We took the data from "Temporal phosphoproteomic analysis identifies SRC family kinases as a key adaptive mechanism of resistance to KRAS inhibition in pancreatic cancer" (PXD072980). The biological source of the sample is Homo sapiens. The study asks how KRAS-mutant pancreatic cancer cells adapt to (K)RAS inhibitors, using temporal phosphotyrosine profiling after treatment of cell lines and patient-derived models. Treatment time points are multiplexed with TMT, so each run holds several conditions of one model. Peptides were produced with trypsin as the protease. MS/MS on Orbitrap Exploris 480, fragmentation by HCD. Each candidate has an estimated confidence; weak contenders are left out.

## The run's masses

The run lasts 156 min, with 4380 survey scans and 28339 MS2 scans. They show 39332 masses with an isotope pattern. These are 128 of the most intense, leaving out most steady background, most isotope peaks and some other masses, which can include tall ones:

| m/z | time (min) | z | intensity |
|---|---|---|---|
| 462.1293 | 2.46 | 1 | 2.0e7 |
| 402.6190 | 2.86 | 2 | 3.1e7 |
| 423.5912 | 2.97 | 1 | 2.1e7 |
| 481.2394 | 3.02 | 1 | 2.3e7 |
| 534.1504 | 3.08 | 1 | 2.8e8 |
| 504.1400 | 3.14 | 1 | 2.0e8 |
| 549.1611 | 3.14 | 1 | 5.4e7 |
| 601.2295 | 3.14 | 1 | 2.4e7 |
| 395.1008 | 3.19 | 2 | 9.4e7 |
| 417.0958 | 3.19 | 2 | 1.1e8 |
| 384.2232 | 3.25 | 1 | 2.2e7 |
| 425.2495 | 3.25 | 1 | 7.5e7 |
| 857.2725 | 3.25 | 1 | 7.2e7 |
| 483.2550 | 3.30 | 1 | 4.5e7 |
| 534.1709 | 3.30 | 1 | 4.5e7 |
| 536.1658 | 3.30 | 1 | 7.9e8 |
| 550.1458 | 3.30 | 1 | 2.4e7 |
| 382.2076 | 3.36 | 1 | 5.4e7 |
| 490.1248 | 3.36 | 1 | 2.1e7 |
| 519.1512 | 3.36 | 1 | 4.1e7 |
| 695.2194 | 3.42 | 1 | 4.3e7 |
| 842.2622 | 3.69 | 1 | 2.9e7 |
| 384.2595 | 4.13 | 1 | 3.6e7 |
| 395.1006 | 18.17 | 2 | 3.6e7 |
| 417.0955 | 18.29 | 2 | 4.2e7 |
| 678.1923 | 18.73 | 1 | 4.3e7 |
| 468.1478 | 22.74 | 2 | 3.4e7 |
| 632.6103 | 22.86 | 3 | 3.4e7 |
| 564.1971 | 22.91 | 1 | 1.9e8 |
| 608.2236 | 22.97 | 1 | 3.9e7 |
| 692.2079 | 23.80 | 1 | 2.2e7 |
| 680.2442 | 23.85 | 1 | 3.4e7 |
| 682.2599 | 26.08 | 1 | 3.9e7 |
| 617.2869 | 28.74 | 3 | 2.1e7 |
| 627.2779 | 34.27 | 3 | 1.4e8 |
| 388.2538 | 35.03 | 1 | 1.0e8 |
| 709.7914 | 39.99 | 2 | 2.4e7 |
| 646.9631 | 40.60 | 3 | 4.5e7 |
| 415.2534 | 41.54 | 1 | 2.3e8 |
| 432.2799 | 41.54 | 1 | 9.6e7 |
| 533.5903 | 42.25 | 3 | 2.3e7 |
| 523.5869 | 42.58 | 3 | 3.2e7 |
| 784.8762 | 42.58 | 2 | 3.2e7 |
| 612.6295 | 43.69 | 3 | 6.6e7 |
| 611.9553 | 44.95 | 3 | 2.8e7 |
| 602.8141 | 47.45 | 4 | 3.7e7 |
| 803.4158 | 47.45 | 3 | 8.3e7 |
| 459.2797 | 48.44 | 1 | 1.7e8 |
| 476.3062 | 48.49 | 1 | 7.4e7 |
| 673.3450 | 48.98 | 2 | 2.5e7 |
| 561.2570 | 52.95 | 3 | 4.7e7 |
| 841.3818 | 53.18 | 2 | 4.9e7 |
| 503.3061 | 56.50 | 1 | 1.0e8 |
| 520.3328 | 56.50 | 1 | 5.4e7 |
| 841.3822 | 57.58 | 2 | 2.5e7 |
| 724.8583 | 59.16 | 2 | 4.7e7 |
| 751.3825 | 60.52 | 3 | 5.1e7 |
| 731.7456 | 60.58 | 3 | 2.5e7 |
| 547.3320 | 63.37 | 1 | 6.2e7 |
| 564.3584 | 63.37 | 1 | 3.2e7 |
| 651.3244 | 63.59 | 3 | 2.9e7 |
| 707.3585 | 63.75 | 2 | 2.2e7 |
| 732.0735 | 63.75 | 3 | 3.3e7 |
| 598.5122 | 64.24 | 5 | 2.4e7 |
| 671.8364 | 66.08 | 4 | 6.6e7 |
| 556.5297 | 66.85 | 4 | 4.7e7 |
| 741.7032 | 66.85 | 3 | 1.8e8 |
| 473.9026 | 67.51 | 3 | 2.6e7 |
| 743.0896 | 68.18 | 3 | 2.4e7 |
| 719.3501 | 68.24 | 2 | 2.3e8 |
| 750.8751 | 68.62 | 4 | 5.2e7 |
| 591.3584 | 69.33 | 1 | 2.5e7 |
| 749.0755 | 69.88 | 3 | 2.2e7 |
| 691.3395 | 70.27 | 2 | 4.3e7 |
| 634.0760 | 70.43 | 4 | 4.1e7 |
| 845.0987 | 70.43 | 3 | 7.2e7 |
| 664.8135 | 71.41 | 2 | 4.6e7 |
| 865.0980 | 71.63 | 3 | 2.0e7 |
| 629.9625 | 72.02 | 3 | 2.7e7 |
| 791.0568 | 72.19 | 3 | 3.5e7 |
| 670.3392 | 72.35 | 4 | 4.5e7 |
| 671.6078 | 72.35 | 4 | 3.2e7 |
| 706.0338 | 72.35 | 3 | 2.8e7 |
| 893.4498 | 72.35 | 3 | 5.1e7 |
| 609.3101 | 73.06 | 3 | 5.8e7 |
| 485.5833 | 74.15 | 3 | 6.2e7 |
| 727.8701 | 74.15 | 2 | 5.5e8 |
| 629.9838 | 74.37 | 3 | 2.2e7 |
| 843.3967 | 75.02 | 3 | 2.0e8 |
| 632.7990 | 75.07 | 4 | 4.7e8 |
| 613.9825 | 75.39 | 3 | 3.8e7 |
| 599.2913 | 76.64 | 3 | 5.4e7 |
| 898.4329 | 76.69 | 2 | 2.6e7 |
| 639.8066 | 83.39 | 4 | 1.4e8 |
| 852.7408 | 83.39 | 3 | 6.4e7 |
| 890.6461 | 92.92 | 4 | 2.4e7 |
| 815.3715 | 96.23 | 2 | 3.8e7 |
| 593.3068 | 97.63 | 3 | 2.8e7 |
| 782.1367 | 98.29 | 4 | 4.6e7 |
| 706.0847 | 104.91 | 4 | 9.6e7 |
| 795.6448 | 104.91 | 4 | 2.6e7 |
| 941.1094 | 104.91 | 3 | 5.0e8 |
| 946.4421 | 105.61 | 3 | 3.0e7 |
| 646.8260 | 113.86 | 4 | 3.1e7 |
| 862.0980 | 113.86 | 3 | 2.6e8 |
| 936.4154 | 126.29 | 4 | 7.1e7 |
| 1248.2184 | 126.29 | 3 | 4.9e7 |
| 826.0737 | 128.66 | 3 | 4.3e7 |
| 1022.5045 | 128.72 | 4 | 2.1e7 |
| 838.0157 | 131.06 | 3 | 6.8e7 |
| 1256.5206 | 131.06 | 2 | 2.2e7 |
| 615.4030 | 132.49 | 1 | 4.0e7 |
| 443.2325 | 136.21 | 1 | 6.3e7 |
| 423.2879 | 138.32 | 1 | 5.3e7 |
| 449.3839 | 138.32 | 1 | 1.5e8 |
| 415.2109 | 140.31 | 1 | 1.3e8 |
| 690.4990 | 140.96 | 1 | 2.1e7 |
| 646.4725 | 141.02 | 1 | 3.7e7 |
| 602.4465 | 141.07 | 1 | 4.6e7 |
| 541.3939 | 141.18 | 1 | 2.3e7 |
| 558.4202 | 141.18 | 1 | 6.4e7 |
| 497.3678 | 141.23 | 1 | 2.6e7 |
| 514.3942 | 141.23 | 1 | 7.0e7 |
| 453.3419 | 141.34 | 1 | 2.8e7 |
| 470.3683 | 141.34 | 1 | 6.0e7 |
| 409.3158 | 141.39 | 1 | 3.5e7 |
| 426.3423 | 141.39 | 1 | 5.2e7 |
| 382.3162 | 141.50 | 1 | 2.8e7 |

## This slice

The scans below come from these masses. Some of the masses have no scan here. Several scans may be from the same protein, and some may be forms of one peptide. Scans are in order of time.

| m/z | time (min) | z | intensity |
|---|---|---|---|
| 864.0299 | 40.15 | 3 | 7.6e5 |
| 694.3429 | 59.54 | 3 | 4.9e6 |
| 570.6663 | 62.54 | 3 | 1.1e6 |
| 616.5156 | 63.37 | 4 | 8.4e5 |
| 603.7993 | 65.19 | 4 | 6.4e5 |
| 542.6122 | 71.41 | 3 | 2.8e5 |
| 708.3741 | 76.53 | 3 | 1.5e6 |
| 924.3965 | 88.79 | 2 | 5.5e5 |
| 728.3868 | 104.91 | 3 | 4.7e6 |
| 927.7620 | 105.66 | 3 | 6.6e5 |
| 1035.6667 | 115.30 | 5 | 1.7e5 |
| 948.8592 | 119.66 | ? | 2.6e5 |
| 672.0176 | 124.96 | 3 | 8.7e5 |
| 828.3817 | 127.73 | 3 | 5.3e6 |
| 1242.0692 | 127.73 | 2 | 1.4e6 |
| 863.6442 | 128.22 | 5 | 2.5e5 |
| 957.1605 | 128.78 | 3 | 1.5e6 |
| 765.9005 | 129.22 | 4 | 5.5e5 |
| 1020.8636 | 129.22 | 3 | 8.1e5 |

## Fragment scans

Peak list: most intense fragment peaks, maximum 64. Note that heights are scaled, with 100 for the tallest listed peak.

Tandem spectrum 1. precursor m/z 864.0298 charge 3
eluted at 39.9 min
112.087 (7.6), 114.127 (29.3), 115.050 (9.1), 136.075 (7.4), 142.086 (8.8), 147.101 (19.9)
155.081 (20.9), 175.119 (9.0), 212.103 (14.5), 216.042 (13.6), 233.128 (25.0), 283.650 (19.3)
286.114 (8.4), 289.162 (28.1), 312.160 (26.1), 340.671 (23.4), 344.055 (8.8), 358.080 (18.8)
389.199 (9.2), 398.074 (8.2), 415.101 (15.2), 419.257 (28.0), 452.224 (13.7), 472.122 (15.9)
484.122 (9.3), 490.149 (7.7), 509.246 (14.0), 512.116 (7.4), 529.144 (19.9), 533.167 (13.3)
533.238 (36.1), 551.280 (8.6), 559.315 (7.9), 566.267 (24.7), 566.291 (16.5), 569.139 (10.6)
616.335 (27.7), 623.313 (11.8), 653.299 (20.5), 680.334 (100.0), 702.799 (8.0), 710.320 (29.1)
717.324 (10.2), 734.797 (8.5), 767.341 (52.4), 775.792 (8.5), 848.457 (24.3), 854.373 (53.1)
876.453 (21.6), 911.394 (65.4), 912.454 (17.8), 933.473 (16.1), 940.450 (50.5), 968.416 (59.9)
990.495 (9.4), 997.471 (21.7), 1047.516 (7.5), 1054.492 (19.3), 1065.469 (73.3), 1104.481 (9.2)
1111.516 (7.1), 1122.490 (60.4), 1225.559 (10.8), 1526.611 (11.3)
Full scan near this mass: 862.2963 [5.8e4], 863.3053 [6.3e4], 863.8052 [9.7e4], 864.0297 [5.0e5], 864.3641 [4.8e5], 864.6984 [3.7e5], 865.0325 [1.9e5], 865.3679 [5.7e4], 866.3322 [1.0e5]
Call: (+304.21)-NM(+15.99)GGPYGGGNY(+79.97)GPGGSGGSGGYGGR
Probability correct: 99%
Ion assignments: [(680.334, "b4"), (1065.469, "y13"), (911.394, "y11"), (1122.490, "y14"), (968.416, "y12"), (854.373, "y10"), (767.341, "y9"), (940.450, "b6"), (533.238, "y13^2+"), (710.320, "y8"), (289.162, "y3"), (419.257, "b1"), (616.335, "b4-64"), (566.267, "y6"), (997.471, "b7"), (876.453, "b6-64"), (155.081, "GP internal"), (653.299, "y7"), (1054.492, "b8"), (358.080, "NY(+79.97) internal"), (912.454, "a6"), (566.291, "b2"), (933.473, "b7-64"), (472.122, "GGNY(+79.97) internal"), (415.101, "GNY(+79.97) internal"), (212.103, "GGP internal"), (509.246, "y5"), (452.224, "y4"), (216.042, "imm. Y(ph)"), (623.313, "b3"), (1225.559, "b10"), (990.495, "b8-64"), (1104.481, "y14-18"), (115.050, "GG internal"), (175.119, "y1"), (286.114, "GGGN internal"), (559.315, "b3-64"), (112.087, "imm. R-17"), (1047.516, "b9-64"), (136.075, "imm. Y"), (1111.516, "b9")]

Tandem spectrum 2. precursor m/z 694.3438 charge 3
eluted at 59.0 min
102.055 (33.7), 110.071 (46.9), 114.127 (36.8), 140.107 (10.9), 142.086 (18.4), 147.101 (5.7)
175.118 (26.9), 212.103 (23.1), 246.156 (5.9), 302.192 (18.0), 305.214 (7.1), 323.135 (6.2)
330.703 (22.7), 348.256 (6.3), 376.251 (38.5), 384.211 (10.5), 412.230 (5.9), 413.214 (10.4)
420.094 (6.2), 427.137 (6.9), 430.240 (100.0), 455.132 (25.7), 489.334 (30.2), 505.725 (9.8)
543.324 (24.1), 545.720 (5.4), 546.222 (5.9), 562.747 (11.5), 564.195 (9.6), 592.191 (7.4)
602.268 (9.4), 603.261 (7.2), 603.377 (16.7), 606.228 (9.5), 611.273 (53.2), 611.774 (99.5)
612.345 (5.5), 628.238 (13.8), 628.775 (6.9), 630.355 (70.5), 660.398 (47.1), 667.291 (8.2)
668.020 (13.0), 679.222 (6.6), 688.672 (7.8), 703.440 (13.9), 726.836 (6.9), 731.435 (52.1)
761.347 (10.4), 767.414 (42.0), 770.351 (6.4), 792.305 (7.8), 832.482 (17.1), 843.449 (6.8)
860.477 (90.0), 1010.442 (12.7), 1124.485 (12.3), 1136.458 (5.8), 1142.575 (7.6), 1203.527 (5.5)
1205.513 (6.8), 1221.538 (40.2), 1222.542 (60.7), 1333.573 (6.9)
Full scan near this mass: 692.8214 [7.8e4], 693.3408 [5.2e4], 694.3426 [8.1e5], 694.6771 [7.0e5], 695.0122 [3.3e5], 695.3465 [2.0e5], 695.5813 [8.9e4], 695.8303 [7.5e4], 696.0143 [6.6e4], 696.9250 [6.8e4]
Call: (+304.21)-ALNGAEPNY(+79.97)HSLPSAR
Probability correct: 99%
Ion assignments: [(430.240, "y4"), (860.477, "b6"), (630.355, "y6"), (611.273, "y10^2+"), (731.435, "b5"), (660.398, "b4"), (110.071, "imm. H"), (767.414, "y7"), (1221.538, "y10"), (376.251, "b1"), (102.055, "imm. E"), (489.334, "b2"), (175.118, "y1"), (455.132, "PNY(+79.97) internal"), (543.324, "y5"), (212.103, "PN internal"), (832.482, "a6"), (603.377, "b3"), (703.440, "a5"), (1010.442, "y8"), (1124.485, "y9"), (562.747, "y9^2+"), (384.211, "y7^2+"), (413.214, "y4-17"), (505.725, "y8^2+"), (602.268, "y10-18^2+"), (792.305, "PNY(+79.97)HSL internal"), (688.672, "precursor-17^3+"), (592.191, "PNY(+79.97)H internal"), (305.214, "whole tag"), (843.449, "b6-17"), (679.222, "PNY(+79.97)HS internal"), (348.256, "a1"), (412.230, "y4-18"), (246.156, "y2"), (612.345, "y6-18"), (1203.527, "y10-18")]

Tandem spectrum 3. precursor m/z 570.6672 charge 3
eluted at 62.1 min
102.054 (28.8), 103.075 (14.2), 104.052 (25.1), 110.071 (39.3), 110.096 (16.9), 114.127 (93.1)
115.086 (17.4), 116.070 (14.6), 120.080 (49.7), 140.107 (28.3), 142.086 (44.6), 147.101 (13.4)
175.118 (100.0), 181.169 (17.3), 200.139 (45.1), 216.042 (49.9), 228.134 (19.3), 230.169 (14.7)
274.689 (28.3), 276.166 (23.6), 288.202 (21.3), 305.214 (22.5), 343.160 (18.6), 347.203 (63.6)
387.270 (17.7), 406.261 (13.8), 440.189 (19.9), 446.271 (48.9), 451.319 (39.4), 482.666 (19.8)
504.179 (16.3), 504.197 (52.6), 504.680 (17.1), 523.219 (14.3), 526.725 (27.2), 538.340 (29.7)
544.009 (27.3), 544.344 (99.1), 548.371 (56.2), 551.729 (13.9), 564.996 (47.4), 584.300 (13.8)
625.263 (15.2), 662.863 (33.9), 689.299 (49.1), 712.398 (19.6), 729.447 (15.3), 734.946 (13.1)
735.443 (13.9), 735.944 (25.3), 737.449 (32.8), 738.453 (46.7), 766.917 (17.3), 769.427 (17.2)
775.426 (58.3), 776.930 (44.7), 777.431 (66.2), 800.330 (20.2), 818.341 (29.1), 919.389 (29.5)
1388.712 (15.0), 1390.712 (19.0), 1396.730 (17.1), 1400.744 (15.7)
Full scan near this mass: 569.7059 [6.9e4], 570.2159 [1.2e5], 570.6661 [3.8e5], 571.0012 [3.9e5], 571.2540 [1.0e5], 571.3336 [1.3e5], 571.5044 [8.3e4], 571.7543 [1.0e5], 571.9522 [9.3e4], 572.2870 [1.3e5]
Call: (+304.21)-TIY(+79.97)K(+304.21)EVIR
Probability correct: 90%
Ion assignments: [(175.118, "y1"), (216.042, "imm. Y(ph)"), (564.996, "precursor-17^3+"), (102.054, "imm. E"), (305.214, "whole tag"), (288.202, "y2"), (387.270, "y3"), (406.261, "b1")]

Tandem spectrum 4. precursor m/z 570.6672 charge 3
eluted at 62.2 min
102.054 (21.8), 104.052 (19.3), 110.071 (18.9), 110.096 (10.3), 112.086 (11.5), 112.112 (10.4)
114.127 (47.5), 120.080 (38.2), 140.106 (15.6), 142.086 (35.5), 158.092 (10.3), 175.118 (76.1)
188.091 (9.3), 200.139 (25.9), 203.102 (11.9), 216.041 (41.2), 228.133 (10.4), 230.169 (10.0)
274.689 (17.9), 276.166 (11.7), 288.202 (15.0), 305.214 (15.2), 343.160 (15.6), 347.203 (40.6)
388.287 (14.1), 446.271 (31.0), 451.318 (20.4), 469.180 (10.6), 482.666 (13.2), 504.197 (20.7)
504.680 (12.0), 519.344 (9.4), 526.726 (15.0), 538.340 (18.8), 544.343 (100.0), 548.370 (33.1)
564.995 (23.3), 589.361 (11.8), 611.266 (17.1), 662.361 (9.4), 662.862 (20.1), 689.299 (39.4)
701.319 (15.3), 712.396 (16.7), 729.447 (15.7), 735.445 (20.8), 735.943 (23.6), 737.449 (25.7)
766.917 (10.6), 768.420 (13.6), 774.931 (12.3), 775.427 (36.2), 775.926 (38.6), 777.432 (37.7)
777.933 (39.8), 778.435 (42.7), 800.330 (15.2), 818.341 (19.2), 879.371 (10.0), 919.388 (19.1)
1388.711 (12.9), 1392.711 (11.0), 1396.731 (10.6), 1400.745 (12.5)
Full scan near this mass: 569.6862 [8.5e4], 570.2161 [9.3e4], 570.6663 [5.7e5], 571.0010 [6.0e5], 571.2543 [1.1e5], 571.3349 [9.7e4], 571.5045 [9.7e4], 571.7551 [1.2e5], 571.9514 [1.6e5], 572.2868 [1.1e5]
Call: (+304.21)-TIY(+79.97)K(+304.21)EVIR
Probability correct: 90%
Ion assignments: [(175.118, "y1"), (216.041, "imm. Y(ph)"), (564.995, "precursor-17^3+"), (102.054, "imm. E"), (305.214, "whole tag"), (288.202, "y2"), (112.086, "imm. R-17"), (158.092, "y1-17"), (662.361, "b5^2+"), (519.344, "b2")]

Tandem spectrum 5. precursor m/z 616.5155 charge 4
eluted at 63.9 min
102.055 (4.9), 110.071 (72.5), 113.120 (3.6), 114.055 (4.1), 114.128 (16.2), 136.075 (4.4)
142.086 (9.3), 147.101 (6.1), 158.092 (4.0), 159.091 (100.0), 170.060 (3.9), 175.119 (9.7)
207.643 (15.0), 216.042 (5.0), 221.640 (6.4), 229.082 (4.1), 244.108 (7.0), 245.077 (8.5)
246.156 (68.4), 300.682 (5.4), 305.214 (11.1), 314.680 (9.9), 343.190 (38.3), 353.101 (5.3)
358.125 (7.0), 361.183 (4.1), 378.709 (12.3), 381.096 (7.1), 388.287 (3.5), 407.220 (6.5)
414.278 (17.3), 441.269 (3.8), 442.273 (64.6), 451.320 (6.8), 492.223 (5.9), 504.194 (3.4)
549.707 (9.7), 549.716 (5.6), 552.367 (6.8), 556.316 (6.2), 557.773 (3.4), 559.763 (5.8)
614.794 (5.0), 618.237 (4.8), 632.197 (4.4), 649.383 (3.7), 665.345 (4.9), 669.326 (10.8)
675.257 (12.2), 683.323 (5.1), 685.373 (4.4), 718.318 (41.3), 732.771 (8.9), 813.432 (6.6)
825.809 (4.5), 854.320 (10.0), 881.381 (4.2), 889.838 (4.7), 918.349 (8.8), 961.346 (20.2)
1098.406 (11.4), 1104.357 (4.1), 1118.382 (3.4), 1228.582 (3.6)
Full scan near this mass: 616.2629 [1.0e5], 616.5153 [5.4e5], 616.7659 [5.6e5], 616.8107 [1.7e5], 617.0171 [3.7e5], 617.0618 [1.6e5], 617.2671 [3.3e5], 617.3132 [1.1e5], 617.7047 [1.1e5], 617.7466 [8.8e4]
Call: (+304.21)-HWGAGWDGGHHY(+79.97)PEMDAR
Probability correct: 99%
Ion assignments: [(159.091, "imm. W"), (110.071, "imm. H"), (246.156, "y2"), (442.273, "b1"), (718.318, "y6"), (343.190, "b3^2+"), (961.346, "y7"), (414.278, "a1"), (378.709, "b4^2+"), (675.257, "y11^2+"), (1098.406, "y8"), (305.214, "whole tag"), (854.320, "y14^2+"), (314.680, "b2^2+"), (549.707, "y8^2+"), (175.119, "y1"), (732.771, "y12^2+"), (918.349, "y16^2+"), (381.096, "HY(+79.97) internal"), (244.108, "WG internal"), (813.432, "b5"), (407.220, "b5^2+"), (221.640, "b1^2+"), (492.223, "y4"), (353.101, "HY(+79.97)-28 internal"), (683.323, "b10^2+"), (216.042, "imm. Y(ph)"), (614.794, "b9^2+"), (102.055, "imm. E"), (618.237, "y9^2+"), (889.838, "y15^2+"), (825.809, "y13^2+"), (685.373, "b3"), (136.075, "imm. Y"), (361.183, "y3"), (158.092, "y1-17"), (1228.582, "b9"), (557.773, "b7^2+")]

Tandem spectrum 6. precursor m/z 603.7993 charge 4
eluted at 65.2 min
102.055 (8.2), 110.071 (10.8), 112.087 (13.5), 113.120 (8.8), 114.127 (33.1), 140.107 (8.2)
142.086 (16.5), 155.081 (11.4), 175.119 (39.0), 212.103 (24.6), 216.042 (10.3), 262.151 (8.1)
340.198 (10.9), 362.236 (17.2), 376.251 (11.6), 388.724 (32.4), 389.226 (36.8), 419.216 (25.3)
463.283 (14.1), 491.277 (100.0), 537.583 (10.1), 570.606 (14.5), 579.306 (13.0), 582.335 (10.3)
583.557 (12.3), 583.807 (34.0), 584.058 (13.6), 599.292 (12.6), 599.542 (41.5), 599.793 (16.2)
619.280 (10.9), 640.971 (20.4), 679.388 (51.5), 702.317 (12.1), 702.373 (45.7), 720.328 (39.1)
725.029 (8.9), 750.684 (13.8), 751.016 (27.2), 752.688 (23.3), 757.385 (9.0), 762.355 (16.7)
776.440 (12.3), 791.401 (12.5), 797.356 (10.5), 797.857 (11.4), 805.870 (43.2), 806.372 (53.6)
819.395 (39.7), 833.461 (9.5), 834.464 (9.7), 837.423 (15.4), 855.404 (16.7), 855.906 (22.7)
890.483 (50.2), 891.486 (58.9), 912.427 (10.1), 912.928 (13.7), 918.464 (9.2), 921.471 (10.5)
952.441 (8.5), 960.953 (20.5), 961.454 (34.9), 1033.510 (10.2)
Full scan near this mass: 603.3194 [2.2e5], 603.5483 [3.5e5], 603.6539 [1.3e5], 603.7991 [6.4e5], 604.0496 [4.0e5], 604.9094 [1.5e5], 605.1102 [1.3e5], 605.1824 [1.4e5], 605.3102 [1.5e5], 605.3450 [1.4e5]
Call: not identified

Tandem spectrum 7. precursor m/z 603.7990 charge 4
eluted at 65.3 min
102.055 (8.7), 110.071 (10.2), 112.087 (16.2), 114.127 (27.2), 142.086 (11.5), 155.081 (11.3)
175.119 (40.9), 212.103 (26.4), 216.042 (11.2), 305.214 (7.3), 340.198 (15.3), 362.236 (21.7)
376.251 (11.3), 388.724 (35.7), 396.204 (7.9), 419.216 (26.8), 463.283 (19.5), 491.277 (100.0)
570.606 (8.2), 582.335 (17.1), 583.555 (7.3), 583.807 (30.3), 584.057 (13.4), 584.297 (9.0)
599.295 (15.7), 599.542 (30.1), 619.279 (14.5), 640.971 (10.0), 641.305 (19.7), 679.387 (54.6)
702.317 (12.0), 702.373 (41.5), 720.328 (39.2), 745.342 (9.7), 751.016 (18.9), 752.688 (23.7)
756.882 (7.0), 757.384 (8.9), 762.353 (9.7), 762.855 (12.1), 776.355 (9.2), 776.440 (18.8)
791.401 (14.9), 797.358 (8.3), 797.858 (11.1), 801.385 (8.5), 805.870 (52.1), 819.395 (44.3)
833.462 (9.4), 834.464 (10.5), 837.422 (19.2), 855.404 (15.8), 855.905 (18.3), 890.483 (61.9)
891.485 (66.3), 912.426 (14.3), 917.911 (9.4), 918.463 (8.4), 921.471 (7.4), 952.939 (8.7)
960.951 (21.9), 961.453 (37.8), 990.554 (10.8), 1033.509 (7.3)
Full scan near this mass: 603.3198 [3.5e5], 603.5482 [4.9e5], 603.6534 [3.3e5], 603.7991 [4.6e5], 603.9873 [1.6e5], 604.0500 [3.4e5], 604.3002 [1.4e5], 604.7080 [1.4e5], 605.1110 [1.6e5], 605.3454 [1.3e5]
Call: none found

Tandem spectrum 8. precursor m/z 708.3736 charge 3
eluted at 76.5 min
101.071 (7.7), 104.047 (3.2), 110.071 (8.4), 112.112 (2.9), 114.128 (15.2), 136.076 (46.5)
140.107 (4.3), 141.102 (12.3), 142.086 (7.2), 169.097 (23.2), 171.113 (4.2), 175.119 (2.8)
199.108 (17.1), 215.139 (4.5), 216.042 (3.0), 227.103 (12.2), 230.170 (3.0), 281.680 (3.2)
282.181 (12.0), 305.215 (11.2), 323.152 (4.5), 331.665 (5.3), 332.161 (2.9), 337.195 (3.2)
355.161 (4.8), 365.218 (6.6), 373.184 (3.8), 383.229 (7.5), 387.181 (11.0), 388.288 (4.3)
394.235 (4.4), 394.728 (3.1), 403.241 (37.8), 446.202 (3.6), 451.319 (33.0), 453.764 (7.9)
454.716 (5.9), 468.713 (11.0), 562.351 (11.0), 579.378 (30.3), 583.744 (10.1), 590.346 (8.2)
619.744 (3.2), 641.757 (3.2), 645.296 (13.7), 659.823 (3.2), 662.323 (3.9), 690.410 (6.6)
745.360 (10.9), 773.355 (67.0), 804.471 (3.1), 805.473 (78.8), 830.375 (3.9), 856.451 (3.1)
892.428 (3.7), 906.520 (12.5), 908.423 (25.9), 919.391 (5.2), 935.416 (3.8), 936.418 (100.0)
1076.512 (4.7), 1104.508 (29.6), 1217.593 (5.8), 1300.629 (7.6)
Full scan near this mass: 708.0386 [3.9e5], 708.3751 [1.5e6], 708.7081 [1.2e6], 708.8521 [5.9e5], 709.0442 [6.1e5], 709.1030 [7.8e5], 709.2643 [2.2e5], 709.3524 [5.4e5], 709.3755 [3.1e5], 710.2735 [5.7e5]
Call: (+304.21)-PY(+79.97)QYPALTPEQK(+304.21)
Probability correct: 99%
Ion assignments: [(936.418, "b4"), (805.473, "y4"), (773.355, "b3"), (136.076, "imm. Y"), (403.241, "y4^2+"), (451.319, "y1"), (579.378, "y2"), (1104.508, "b6"), (908.423, "a4"), (169.097, "PA internal"), (199.108, "TP internal"), (645.296, "b2"), (906.520, "y5"), (141.102, "PA-28 internal"), (227.103, "PE internal"), (282.181, "PAL internal"), (305.215, "whole tag"), (562.351, "y2-17"), (745.360, "a3"), (453.764, "y5^2+"), (101.071, "imm. Q"), (1300.629, "b8-18"), (383.229, "PALT internal"), (690.410, "y3-18"), (1217.593, "b7"), (919.391, "b4-17"), (355.161, "PEQ internal"), (1076.512, "a6"), (215.139, "LT internal"), (394.235, "y4-18^2+"), (171.113, "TP-28 internal"), (281.680, "y2-17^2+"), (394.728, "y4-17^2+"), (216.042, "imm. Y(ph)"), (332.161, "YPA internal")]

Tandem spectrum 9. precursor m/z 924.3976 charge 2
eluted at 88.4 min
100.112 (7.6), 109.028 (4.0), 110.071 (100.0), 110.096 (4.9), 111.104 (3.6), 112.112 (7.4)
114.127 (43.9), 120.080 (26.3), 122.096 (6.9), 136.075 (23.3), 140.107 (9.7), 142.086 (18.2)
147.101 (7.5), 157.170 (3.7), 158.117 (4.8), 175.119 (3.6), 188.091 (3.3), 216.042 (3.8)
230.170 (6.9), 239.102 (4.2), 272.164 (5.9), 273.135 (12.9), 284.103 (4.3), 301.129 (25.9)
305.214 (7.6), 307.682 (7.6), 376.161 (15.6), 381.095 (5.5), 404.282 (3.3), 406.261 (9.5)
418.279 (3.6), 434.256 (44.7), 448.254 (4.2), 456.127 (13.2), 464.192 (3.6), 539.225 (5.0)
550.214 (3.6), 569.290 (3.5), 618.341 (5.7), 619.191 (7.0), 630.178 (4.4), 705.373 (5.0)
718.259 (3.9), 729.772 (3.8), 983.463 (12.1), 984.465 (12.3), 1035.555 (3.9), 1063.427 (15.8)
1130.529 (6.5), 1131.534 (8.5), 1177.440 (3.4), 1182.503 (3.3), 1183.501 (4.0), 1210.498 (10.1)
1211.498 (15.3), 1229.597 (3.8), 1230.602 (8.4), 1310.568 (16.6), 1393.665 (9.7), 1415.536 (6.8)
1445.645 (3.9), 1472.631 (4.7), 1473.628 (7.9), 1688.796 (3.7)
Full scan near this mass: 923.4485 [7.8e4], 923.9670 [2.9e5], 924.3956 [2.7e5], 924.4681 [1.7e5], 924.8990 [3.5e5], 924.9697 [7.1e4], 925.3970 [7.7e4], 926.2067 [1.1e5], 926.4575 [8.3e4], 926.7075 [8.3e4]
Call: (+304.21)-EPSSYDFVY(+79.97)HYG
Probability correct: 98%
Ion assignments: [(110.071, "imm. H"), (434.256, "b1"), (120.080, "imm. F"), (301.129, "HY internal"), (136.075, "imm. Y"), (376.161, "y3"), (273.135, "HY-28 internal"), (984.465, "b6 isotope"), (983.463, "b6"), (406.261, "a1"), (1131.534, "b7 isotope"), (1473.628, "b9 isotope"), (305.214, "whole tag"), (619.191, "y4"), (1130.529, "b7"), (618.341, "b3"), (381.095, "Y(+79.97)H internal"), (705.373, "b4"), (1472.631, "b9"), (239.102, "y2"), (718.259, "y5"), (1229.597, "b8"), (216.042, "imm. Y(ph)"), (550.214, "PSSYD internal")]

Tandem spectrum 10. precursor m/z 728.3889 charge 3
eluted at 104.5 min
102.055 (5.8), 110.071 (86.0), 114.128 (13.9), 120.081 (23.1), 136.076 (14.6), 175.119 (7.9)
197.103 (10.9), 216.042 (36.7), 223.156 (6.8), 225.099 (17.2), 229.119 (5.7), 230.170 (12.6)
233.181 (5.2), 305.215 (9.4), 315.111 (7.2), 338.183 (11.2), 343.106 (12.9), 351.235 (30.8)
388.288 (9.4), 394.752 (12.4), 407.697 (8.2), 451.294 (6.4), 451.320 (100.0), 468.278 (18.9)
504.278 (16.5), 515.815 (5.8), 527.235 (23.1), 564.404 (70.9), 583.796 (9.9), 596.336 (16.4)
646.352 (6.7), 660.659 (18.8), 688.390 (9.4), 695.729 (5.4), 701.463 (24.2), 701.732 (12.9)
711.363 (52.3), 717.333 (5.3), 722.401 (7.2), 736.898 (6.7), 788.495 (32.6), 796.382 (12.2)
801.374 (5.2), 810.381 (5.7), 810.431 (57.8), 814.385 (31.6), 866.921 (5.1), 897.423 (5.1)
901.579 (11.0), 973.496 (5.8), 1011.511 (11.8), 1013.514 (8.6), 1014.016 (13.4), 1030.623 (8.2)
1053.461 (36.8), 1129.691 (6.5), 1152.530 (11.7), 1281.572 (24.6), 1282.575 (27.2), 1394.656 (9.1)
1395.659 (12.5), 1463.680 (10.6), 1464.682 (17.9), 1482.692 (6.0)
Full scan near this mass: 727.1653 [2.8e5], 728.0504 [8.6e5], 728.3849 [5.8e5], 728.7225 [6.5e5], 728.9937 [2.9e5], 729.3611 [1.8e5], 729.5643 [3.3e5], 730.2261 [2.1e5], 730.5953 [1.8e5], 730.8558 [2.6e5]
Call: (+304.21)-YQDVY(+79.97)VELSHIK(+304.21) via the M+1 peak
Probability correct: 90%
Ion assignments: [(451.320, "y1"), (110.071, "imm. H"), (564.404, "y2"), (810.431, "b4"), (711.363, "b3"), (1053.461, "b5"), (216.042, "imm. Y(ph)"), (788.495, "y4"), (351.235, "y3^2+"), (1282.575, "b7 isotope"), (1281.572, "b7"), (701.463, "y3"), (468.278, "b1"), (1464.682, "b9-18 isotope"), (225.099, "SH internal"), (596.336, "b2"), (136.076, "imm. Y"), (343.106, "VY(+79.97) internal"), (1395.659, "b8 isotope"), (394.752, "y4^2+"), (1152.530, "b6"), (338.183, "LSH internal"), (901.579, "y5"), (197.103, "SH-28 internal"), (1463.680, "b9-18"), (305.215, "whole tag"), (1394.656, "b8"), (1030.623, "y6"), (315.111, "VY(+79.97)-28 internal"), (1129.691, "y7"), (451.294, "y5^2+"), (102.055, "imm. E"), (515.815, "y6^2+"), (229.119, "VE internal")]

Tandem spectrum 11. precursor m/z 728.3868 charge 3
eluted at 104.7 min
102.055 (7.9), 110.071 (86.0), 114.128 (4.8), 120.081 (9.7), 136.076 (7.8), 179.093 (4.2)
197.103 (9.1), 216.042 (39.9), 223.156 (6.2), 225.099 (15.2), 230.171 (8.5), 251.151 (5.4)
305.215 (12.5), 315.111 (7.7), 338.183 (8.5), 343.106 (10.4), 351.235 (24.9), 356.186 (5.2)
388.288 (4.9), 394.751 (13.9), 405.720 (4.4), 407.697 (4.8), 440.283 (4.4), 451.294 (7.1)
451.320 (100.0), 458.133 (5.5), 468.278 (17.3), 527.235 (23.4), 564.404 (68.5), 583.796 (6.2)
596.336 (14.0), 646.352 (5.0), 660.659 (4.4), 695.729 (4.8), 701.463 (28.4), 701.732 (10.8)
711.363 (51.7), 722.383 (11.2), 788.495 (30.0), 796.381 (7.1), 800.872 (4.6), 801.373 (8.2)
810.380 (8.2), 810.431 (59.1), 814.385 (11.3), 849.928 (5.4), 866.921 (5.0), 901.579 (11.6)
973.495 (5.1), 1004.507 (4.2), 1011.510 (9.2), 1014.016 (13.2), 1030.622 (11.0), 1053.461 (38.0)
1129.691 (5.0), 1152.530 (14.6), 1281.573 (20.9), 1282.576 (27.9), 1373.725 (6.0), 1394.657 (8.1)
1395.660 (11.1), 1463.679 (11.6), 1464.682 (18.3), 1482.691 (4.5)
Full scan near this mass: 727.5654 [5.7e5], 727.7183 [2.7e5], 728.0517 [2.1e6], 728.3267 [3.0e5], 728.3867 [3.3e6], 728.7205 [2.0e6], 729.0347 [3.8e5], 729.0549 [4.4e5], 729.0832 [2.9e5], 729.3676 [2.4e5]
Call: (+304.21)-YQDVY(+79.97)VELSHIK(+304.21) via the M+1 peak
Probability correct: 90%
Ion assignments: [(451.320, "y1"), (110.071, "imm. H"), (564.404, "y2"), (810.431, "b4"), (711.363, "b3"), (216.042, "imm. Y(ph)"), (1053.461, "b5"), (788.495, "y4"), (701.463, "y3"), (1282.576, "b7 isotope"), (351.235, "y3^2+"), (1281.573, "b7"), (1464.682, "b9-18 isotope"), (468.278, "b1"), (225.099, "SH internal"), (1152.530, "b6"), (596.336, "b2"), (394.751, "y4^2+"), (305.215, "whole tag"), (901.579, "y5"), (1463.679, "b9-18"), (722.383, "precursor-17^3+"), (1395.660, "b8 isotope"), (1030.622, "y6"), (343.106, "VY(+79.97) internal"), (197.103, "SH-28 internal"), (338.183, "LSH internal"), (801.373, "b10-18^2+ isotope"), (1394.657, "b8"), (102.055, "imm. E"), (136.076, "imm. Y"), (315.111, "VY(+79.97)-28 internal"), (451.294, "y5^2+"), (223.156, "HI-28 internal"), (458.133, "DVY(+79.97) internal"), (251.151, "HI internal"), (1129.691, "y7"), (800.872, "b10-18^2+"), (440.283, "a1")]

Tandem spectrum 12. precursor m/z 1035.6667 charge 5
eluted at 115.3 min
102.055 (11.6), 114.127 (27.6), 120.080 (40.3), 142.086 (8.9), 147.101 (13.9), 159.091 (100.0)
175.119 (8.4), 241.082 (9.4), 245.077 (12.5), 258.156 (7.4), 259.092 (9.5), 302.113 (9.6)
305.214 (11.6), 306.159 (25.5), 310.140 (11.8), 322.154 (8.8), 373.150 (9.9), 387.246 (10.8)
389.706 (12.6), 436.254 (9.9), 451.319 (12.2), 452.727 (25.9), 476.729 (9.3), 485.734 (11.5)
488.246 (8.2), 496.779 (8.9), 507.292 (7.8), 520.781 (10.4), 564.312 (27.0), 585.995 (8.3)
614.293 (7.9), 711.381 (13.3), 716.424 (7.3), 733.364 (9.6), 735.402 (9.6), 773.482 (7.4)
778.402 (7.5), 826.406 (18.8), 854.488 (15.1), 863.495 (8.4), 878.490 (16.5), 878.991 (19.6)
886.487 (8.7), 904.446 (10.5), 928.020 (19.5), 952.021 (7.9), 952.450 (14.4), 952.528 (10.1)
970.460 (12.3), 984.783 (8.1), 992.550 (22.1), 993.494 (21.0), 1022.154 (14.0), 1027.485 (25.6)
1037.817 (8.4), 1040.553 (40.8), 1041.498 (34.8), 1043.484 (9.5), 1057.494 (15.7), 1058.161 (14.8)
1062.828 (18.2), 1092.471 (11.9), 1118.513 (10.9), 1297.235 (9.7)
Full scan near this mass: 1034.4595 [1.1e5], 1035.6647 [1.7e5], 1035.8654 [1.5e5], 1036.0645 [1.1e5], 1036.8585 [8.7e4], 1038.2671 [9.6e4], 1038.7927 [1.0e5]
Call: none found

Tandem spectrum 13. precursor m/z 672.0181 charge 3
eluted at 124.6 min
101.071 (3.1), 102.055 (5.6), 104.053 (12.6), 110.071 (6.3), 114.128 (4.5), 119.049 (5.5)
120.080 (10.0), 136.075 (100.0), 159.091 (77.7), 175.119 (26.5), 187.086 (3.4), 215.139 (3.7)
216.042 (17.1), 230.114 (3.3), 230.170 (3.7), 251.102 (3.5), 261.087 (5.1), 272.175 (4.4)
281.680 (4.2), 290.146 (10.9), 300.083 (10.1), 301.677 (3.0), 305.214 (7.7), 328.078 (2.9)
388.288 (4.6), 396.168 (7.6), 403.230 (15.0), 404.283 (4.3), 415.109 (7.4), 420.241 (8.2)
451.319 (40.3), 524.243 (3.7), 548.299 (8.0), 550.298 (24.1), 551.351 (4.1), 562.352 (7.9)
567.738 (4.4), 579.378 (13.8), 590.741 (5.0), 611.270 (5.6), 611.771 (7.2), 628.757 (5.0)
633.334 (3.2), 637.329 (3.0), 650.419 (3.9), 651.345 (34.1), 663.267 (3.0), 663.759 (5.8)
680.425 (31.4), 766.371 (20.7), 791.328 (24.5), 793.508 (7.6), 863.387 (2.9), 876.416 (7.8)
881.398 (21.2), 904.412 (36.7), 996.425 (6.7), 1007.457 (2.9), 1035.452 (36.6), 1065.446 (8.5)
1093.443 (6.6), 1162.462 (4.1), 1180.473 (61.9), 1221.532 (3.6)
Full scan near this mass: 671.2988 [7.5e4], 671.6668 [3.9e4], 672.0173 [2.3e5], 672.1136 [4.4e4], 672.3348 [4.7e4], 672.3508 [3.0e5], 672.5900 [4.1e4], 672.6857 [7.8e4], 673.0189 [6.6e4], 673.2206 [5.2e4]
Call: (+304.21)-DQY(+79.97)LMWLTQK(+304.21)
Probability correct: 99%
Ion assignments: [(136.075, "imm. Y"), (159.091, "imm. W"), (451.319, "y1"), (904.412, "b4"), (1035.452, "b5"), (680.425, "y3"), (791.328, "b3"), (216.042, "imm. Y(ph)"), (579.378, "y2"), (104.053, "imm. M"), (420.241, "b1"), (548.299, "b2"), (562.352, "y2-17"), (876.416, "a4"), (305.214, "whole tag"), (793.508, "y4"), (281.680, "y2-17^2+"), (215.139, "LT internal"), (1221.532, "b6"), (230.114, "TQ internal"), (101.071, "imm. Q"), (1007.457, "a5")]

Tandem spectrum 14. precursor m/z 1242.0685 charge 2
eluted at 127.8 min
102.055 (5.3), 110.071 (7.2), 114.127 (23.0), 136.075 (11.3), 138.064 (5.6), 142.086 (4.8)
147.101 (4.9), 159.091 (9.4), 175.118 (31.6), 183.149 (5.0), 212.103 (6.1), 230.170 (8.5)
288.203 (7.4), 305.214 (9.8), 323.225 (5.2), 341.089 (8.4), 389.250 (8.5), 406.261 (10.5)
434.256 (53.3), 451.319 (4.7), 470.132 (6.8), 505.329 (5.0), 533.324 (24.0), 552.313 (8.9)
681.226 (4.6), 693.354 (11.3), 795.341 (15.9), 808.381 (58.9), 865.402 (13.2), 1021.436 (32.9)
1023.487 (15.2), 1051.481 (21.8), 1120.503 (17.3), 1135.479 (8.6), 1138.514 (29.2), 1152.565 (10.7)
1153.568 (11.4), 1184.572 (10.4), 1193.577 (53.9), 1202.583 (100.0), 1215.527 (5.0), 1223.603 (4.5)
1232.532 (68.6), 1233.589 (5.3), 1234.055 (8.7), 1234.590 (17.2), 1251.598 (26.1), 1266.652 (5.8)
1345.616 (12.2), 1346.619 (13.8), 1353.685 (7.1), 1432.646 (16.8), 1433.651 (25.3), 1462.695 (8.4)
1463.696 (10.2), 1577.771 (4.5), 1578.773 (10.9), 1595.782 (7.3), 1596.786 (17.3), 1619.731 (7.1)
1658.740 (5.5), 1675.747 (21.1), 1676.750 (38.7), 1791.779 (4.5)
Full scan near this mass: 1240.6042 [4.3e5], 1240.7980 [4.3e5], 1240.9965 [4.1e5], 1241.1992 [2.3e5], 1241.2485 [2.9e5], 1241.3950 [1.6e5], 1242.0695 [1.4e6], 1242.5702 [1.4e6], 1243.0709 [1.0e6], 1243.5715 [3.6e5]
Call: (+304.21)-EVC(+57.02)DGWSLPNPEY(+79.97)YTLR
Probability correct: 90%
Could also be: (+304.21)-EVC(+57.02)DGWSLPNPEYY(+79.97)TLR (confidence 5%)
The peaks do not settle the modification site.
Ion assignments (best match): [(1232.532, "y9"), (808.381, "b4"), (434.256, "b1"), (1676.750, "y13 isotope"), (1021.436, "y7"), (175.118, "y1"), (1138.514, "b7"), (1251.598, "b8"), (1433.651, "y11 isotope"), (533.324, "b2"), (1051.481, "b6"), (1675.747, "y13"), (1120.503, "b7-18"), (1432.646, "y11"), (795.341, "y5"), (1023.487, "a6"), (1346.619, "y10 isotope"), (865.402, "b5"), (1345.616, "y10"), (693.354, "b3"), (136.075, "imm. Y"), (406.261, "a1"), (1463.696, "b10 isotope"), (305.214, "whole tag"), (159.091, "imm. W"), (552.313, "y4"), (1135.479, "y8"), (389.250, "y3"), (1462.695, "b10"), (288.203, "y2"), (470.132, "PEY(+79.97) internal"), (212.103, "PN internal"), (102.055, "imm. E"), (1233.589, "b8-18"), (505.329, "a2"), (681.226, "PNPEY(+79.97) internal"), (1223.603, "a8")]

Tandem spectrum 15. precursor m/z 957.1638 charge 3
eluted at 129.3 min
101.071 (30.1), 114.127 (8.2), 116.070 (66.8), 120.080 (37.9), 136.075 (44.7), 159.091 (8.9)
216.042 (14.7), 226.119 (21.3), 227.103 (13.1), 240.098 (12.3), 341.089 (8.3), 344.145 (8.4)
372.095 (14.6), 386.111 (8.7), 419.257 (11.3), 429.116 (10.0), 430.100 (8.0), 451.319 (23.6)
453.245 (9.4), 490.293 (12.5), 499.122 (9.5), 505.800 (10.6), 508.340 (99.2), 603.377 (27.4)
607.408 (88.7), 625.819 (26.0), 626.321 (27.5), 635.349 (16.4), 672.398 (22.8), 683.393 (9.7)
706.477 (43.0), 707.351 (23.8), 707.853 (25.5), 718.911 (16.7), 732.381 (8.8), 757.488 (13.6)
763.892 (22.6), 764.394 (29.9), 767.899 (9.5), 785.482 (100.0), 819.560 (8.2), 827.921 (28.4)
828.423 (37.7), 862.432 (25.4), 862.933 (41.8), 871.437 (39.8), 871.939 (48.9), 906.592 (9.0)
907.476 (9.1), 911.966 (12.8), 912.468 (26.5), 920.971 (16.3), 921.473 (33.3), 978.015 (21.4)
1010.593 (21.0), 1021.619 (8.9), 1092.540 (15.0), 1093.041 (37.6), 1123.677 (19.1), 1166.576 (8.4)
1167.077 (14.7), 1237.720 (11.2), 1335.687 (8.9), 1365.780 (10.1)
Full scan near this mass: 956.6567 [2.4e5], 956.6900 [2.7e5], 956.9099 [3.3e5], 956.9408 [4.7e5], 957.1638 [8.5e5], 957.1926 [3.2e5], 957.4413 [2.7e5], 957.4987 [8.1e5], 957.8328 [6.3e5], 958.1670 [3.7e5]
Call: (+304.21)-NAIS(+79.97)LPQLNQAAY(+79.97)DSLVVGK(+304.21)
Probability correct: 99%
Ion assignments: [(785.482, "b5-98"), (508.340, "y2"), (607.408, "y3"), (136.075, "imm. Y"), (706.477, "y4"), (101.071, "imm. Q"), (603.377, "b3"), (451.319, "y1"), (672.398, "b4-98"), (1010.593, "b7-98"), (1123.677, "b8-98"), (216.042, "imm. Y(ph)"), (490.293, "b2"), (419.257, "b1"), (1237.720, "b9-98"), (1365.780, "b10-98"), (767.899, "y11^2+"), (453.245, "PQLN internal"), (906.592, "y6"), (1335.687, "b9"), (1021.619, "y7"), (386.111, "AAY(+79.97) internal"), (819.560, "y5"), (430.100, "AY(+79.97)D internal")]

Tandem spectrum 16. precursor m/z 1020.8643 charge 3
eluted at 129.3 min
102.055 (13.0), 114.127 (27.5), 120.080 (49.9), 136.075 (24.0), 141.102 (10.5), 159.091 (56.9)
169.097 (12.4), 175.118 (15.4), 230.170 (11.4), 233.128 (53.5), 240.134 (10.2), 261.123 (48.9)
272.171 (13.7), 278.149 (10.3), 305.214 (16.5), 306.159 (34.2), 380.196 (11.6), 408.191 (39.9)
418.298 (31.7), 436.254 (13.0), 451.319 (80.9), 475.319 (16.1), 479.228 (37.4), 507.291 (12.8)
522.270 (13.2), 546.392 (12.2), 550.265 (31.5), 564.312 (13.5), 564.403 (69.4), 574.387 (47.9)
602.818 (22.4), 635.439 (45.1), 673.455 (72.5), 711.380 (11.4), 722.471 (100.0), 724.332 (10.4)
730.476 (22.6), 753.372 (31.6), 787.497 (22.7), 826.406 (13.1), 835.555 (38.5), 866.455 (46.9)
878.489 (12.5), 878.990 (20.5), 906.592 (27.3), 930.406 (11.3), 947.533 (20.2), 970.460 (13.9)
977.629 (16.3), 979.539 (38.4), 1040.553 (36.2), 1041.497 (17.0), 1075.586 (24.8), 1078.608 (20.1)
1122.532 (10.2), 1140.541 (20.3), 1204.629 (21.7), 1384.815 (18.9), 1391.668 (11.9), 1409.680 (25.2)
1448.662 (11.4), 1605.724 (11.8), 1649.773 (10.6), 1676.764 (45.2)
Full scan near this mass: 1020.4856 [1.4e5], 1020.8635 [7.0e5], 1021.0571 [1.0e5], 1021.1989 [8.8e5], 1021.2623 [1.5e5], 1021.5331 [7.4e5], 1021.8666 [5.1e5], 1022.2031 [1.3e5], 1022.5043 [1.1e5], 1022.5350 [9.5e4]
Call: (+304.21)-IGVVGGC(+57.02)QEY(+79.97)TGAPYFAAISALK(+304.21)
Probability correct: 98%
Ion assignments: [(722.471, "y4"), (451.319, "y1"), (673.455, "b4"), (564.403, "y2"), (233.128, "PY-28 internal"), (120.080, "imm. F"), (261.123, "PY internal"), (574.387, "b3"), (1676.764, "b13"), (635.439, "y3"), (408.191, "PYF internal"), (835.555, "y5"), (479.228, "APYF internal"), (418.298, "b1"), (550.265, "PYFAA internal"), (906.592, "y6"), (1075.586, "b8"), (136.075, "imm. Y"), (787.497, "b6"), (730.476, "b5"), (1204.629, "b9"), (947.533, "b7"), (1384.815, "y10"), (305.214, "whole tag"), (977.629, "y7"), (475.319, "b2"), (102.055, "imm. E"), (169.097, "AP internal"), (546.392, "a3"), (1605.724, "b12"), (141.102, "AP-28 internal")]

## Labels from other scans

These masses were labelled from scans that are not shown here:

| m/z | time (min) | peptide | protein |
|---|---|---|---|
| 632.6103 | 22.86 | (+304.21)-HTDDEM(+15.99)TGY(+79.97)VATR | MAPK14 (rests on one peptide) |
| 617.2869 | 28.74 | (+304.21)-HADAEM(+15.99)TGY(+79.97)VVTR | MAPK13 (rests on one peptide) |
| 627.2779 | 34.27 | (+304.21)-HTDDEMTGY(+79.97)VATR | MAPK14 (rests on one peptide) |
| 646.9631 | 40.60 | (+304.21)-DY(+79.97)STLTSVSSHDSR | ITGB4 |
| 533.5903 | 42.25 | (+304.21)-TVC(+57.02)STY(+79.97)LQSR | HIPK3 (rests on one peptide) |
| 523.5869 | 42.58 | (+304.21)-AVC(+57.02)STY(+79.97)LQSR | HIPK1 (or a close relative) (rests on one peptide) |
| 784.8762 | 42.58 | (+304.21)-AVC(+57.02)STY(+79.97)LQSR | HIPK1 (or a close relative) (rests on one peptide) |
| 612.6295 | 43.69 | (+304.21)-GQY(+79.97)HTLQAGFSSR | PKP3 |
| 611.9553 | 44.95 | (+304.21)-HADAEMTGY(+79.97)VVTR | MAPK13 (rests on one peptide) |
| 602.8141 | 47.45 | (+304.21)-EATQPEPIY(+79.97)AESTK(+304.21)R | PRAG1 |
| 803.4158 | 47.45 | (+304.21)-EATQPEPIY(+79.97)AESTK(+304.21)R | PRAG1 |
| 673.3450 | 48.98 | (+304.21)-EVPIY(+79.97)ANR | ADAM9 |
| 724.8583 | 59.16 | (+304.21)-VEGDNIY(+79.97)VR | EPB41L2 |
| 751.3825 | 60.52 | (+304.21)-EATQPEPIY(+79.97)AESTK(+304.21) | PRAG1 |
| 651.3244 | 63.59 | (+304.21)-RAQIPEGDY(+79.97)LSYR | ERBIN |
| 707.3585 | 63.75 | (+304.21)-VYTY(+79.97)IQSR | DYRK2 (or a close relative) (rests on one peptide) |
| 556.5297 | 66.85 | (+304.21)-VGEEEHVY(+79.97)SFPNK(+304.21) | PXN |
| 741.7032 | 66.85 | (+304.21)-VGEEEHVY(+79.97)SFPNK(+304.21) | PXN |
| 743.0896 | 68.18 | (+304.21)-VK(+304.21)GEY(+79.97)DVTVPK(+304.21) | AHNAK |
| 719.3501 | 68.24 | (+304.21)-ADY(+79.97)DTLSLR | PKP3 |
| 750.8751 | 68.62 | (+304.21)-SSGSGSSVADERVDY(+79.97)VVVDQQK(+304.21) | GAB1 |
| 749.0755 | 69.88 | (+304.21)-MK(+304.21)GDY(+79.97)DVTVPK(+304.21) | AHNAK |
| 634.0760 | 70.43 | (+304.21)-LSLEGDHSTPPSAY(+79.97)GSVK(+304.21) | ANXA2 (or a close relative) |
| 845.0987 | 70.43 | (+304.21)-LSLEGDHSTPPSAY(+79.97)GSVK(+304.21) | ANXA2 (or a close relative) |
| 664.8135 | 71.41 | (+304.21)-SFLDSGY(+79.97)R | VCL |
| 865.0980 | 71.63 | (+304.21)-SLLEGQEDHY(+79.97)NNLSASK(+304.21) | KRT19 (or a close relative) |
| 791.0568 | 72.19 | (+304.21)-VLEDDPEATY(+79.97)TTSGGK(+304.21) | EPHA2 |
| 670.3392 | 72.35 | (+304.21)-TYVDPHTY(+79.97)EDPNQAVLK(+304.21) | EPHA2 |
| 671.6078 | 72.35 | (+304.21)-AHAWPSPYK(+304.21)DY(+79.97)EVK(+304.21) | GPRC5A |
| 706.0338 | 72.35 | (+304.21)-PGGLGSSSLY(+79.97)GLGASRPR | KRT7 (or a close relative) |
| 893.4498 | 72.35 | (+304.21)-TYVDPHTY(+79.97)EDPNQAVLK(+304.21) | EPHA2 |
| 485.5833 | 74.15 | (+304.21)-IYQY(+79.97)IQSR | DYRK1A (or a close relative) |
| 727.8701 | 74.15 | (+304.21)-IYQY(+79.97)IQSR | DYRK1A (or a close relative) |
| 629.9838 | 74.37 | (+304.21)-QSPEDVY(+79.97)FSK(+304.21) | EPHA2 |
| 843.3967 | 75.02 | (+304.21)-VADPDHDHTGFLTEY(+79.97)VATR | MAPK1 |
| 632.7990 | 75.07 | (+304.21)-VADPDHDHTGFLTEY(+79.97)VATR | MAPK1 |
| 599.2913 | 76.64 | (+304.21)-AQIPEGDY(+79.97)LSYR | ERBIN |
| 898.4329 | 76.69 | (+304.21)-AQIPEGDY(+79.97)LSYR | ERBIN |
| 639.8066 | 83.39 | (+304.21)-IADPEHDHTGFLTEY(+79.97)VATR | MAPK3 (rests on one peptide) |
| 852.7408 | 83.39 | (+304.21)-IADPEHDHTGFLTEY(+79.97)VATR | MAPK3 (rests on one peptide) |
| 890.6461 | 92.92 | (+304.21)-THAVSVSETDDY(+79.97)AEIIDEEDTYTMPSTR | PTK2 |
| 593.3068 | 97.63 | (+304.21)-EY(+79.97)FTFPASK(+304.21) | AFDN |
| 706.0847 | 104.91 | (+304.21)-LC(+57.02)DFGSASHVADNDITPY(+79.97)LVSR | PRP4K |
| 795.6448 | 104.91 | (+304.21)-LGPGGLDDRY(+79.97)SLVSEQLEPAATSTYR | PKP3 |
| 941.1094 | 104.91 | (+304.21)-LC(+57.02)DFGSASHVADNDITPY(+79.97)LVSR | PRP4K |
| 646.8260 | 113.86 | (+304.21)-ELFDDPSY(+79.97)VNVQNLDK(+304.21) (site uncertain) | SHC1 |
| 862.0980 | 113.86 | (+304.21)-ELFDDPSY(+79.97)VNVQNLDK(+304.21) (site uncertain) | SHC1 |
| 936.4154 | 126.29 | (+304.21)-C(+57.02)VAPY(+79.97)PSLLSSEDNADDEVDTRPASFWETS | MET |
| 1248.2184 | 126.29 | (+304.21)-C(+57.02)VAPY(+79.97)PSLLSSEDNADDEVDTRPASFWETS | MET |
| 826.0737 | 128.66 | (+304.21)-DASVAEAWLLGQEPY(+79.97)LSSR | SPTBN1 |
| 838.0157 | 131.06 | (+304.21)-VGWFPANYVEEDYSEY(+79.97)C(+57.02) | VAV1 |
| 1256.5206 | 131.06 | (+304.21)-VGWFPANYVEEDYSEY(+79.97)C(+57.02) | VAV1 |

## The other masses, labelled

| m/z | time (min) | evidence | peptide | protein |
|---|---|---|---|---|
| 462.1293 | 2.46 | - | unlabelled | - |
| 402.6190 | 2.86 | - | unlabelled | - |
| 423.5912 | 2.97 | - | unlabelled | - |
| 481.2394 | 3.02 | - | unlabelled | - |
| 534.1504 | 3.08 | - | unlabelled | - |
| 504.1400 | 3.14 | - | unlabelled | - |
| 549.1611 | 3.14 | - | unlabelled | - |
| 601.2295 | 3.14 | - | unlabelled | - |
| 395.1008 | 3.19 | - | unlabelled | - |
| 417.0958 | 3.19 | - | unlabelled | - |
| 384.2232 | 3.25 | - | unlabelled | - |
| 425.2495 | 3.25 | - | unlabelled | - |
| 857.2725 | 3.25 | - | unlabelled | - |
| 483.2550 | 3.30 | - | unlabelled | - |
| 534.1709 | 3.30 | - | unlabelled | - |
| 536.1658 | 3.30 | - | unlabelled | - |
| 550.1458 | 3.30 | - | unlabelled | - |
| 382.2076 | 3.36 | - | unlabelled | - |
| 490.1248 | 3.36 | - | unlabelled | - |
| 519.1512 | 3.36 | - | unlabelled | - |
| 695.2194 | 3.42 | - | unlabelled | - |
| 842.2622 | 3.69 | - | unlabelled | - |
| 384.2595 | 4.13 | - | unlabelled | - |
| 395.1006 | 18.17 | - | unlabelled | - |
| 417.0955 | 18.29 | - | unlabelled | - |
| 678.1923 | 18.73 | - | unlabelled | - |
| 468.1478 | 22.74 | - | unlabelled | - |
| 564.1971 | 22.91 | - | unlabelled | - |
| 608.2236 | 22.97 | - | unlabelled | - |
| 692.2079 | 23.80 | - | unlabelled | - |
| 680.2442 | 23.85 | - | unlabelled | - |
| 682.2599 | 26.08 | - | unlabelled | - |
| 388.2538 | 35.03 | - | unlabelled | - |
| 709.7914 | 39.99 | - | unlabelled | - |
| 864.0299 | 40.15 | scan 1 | (+304.21)-NM(+15.99)GGPYGGGNY(+79.97)GPGGSGGSGGYGGR | HNRNPA2B1 |
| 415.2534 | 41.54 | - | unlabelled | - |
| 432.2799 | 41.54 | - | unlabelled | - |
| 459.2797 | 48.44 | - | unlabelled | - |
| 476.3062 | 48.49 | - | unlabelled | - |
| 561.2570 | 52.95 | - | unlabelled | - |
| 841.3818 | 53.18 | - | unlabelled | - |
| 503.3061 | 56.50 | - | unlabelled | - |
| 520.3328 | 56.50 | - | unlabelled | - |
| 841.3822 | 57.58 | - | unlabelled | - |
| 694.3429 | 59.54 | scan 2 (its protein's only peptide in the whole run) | (+304.21)-ALNGAEPNY(+79.97)HSLPSAR | LAMTOR1 (rests on one peptide) |
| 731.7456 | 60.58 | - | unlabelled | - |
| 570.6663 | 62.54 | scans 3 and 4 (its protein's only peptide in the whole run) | (+304.21)-TIY(+79.97)K(+304.21)EVIR | EVPL (rests on one peptide) |
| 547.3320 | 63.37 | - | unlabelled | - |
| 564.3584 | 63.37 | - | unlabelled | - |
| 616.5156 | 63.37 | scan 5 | (+304.21)-HWGAGWDGGHHY(+79.97)PEMDAR | CDC42EP1 |
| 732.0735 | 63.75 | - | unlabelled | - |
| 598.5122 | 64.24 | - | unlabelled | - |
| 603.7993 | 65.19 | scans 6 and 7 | unlabelled | - |
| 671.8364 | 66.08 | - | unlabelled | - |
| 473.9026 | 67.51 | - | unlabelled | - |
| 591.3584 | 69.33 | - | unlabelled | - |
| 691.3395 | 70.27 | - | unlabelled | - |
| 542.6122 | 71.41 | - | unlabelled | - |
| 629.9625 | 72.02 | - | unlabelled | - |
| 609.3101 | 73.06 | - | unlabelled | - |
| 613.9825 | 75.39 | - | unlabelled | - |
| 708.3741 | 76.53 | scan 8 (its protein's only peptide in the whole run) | (+304.21)-PY(+79.97)QYPALTPEQK(+304.21) | ALDOA (rests on one peptide) |
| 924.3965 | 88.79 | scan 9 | (+304.21)-EPSSYDFVY(+79.97)HYG | ELMO2 |
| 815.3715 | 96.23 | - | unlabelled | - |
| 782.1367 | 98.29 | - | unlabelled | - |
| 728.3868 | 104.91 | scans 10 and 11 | (+304.21)-YQDVY(+79.97)VELSHIK(+304.21) via the M+1 peak | TRIOBP |
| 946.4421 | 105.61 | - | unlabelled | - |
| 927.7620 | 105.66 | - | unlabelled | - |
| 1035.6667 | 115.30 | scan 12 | unlabelled | - |
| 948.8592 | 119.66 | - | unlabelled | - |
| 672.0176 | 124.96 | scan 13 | (+304.21)-DQY(+79.97)LMWLTQK(+304.21) | PIK3R1 |
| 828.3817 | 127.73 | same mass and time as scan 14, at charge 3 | (+304.21)-EVC(+57.02)DGWSLPNPEY(+79.97)YTLR (site uncertain) | ELMO2 |
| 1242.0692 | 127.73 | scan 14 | (+304.21)-EVC(+57.02)DGWSLPNPEY(+79.97)YTLR (site uncertain) | ELMO2 |
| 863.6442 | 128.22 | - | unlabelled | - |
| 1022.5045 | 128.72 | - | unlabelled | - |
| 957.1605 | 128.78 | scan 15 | (+304.21)-NAIS(+79.97)LPQLNQAAY(+79.97)DSLVVGK(+304.21) | CDC42EP1 |
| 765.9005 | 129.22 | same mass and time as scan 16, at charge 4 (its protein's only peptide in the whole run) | (+304.21)-IGVVGGC(+57.02)QEY(+79.97)TGAPYFAAISALK(+304.21) | NAXD (rests on one peptide) |
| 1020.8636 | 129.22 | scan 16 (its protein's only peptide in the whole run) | (+304.21)-IGVVGGC(+57.02)QEY(+79.97)TGAPYFAAISALK(+304.21) | NAXD (rests on one peptide) |
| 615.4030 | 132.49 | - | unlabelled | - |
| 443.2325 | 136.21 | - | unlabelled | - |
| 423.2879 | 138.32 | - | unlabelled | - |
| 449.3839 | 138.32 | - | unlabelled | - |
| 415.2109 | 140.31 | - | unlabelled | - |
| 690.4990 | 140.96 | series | probably a PEG-type polymer or detergent, one of a series 44.026 Da apart in neutral mass | - |
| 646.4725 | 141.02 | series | probably a PEG-type polymer or detergent, one of a series 44.026 Da apart in neutral mass | - |
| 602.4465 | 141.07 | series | probably a PEG-type polymer or detergent, one of a series 44.026 Da apart in neutral mass | - |
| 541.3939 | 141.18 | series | probably a PEG-type polymer or detergent, one of a series 44.026 Da apart in neutral mass | - |
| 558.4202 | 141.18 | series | probably a PEG-type polymer or detergent, one of a series 44.026 Da apart in neutral mass | - |
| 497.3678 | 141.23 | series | probably a PEG-type polymer or detergent, one of a series 44.026 Da apart in neutral mass | - |
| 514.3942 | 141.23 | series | probably a PEG-type polymer or detergent, one of a series 44.026 Da apart in neutral mass | - |
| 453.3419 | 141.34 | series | probably a PEG-type polymer or detergent, one of a series 44.026 Da apart in neutral mass | - |
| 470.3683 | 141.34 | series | probably a PEG-type polymer or detergent, one of a series 44.026 Da apart in neutral mass | - |
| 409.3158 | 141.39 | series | probably a PEG-type polymer or detergent, one of a series 44.026 Da apart in neutral mass | - |
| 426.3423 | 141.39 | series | probably a PEG-type polymer or detergent, one of a series 44.026 Da apart in neutral mass | - |
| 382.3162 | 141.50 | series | probably a PEG-type polymer or detergent, one of a series 44.026 Da apart in neutral mass | - |

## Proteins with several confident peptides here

- Scans 5 and 15: 2 peptides of Cdc42 effector protein 1 (CDC42EP1, Q00587). These scans cover residues 118-137 and 320-337 of its 391 residues.
- Scans 9 and 14: 2 peptides of Engulfment and cell motility protein 2 (ELMO2, Q96JJ3). These scans cover residues 36-52 and 709-720 of its 720 residues.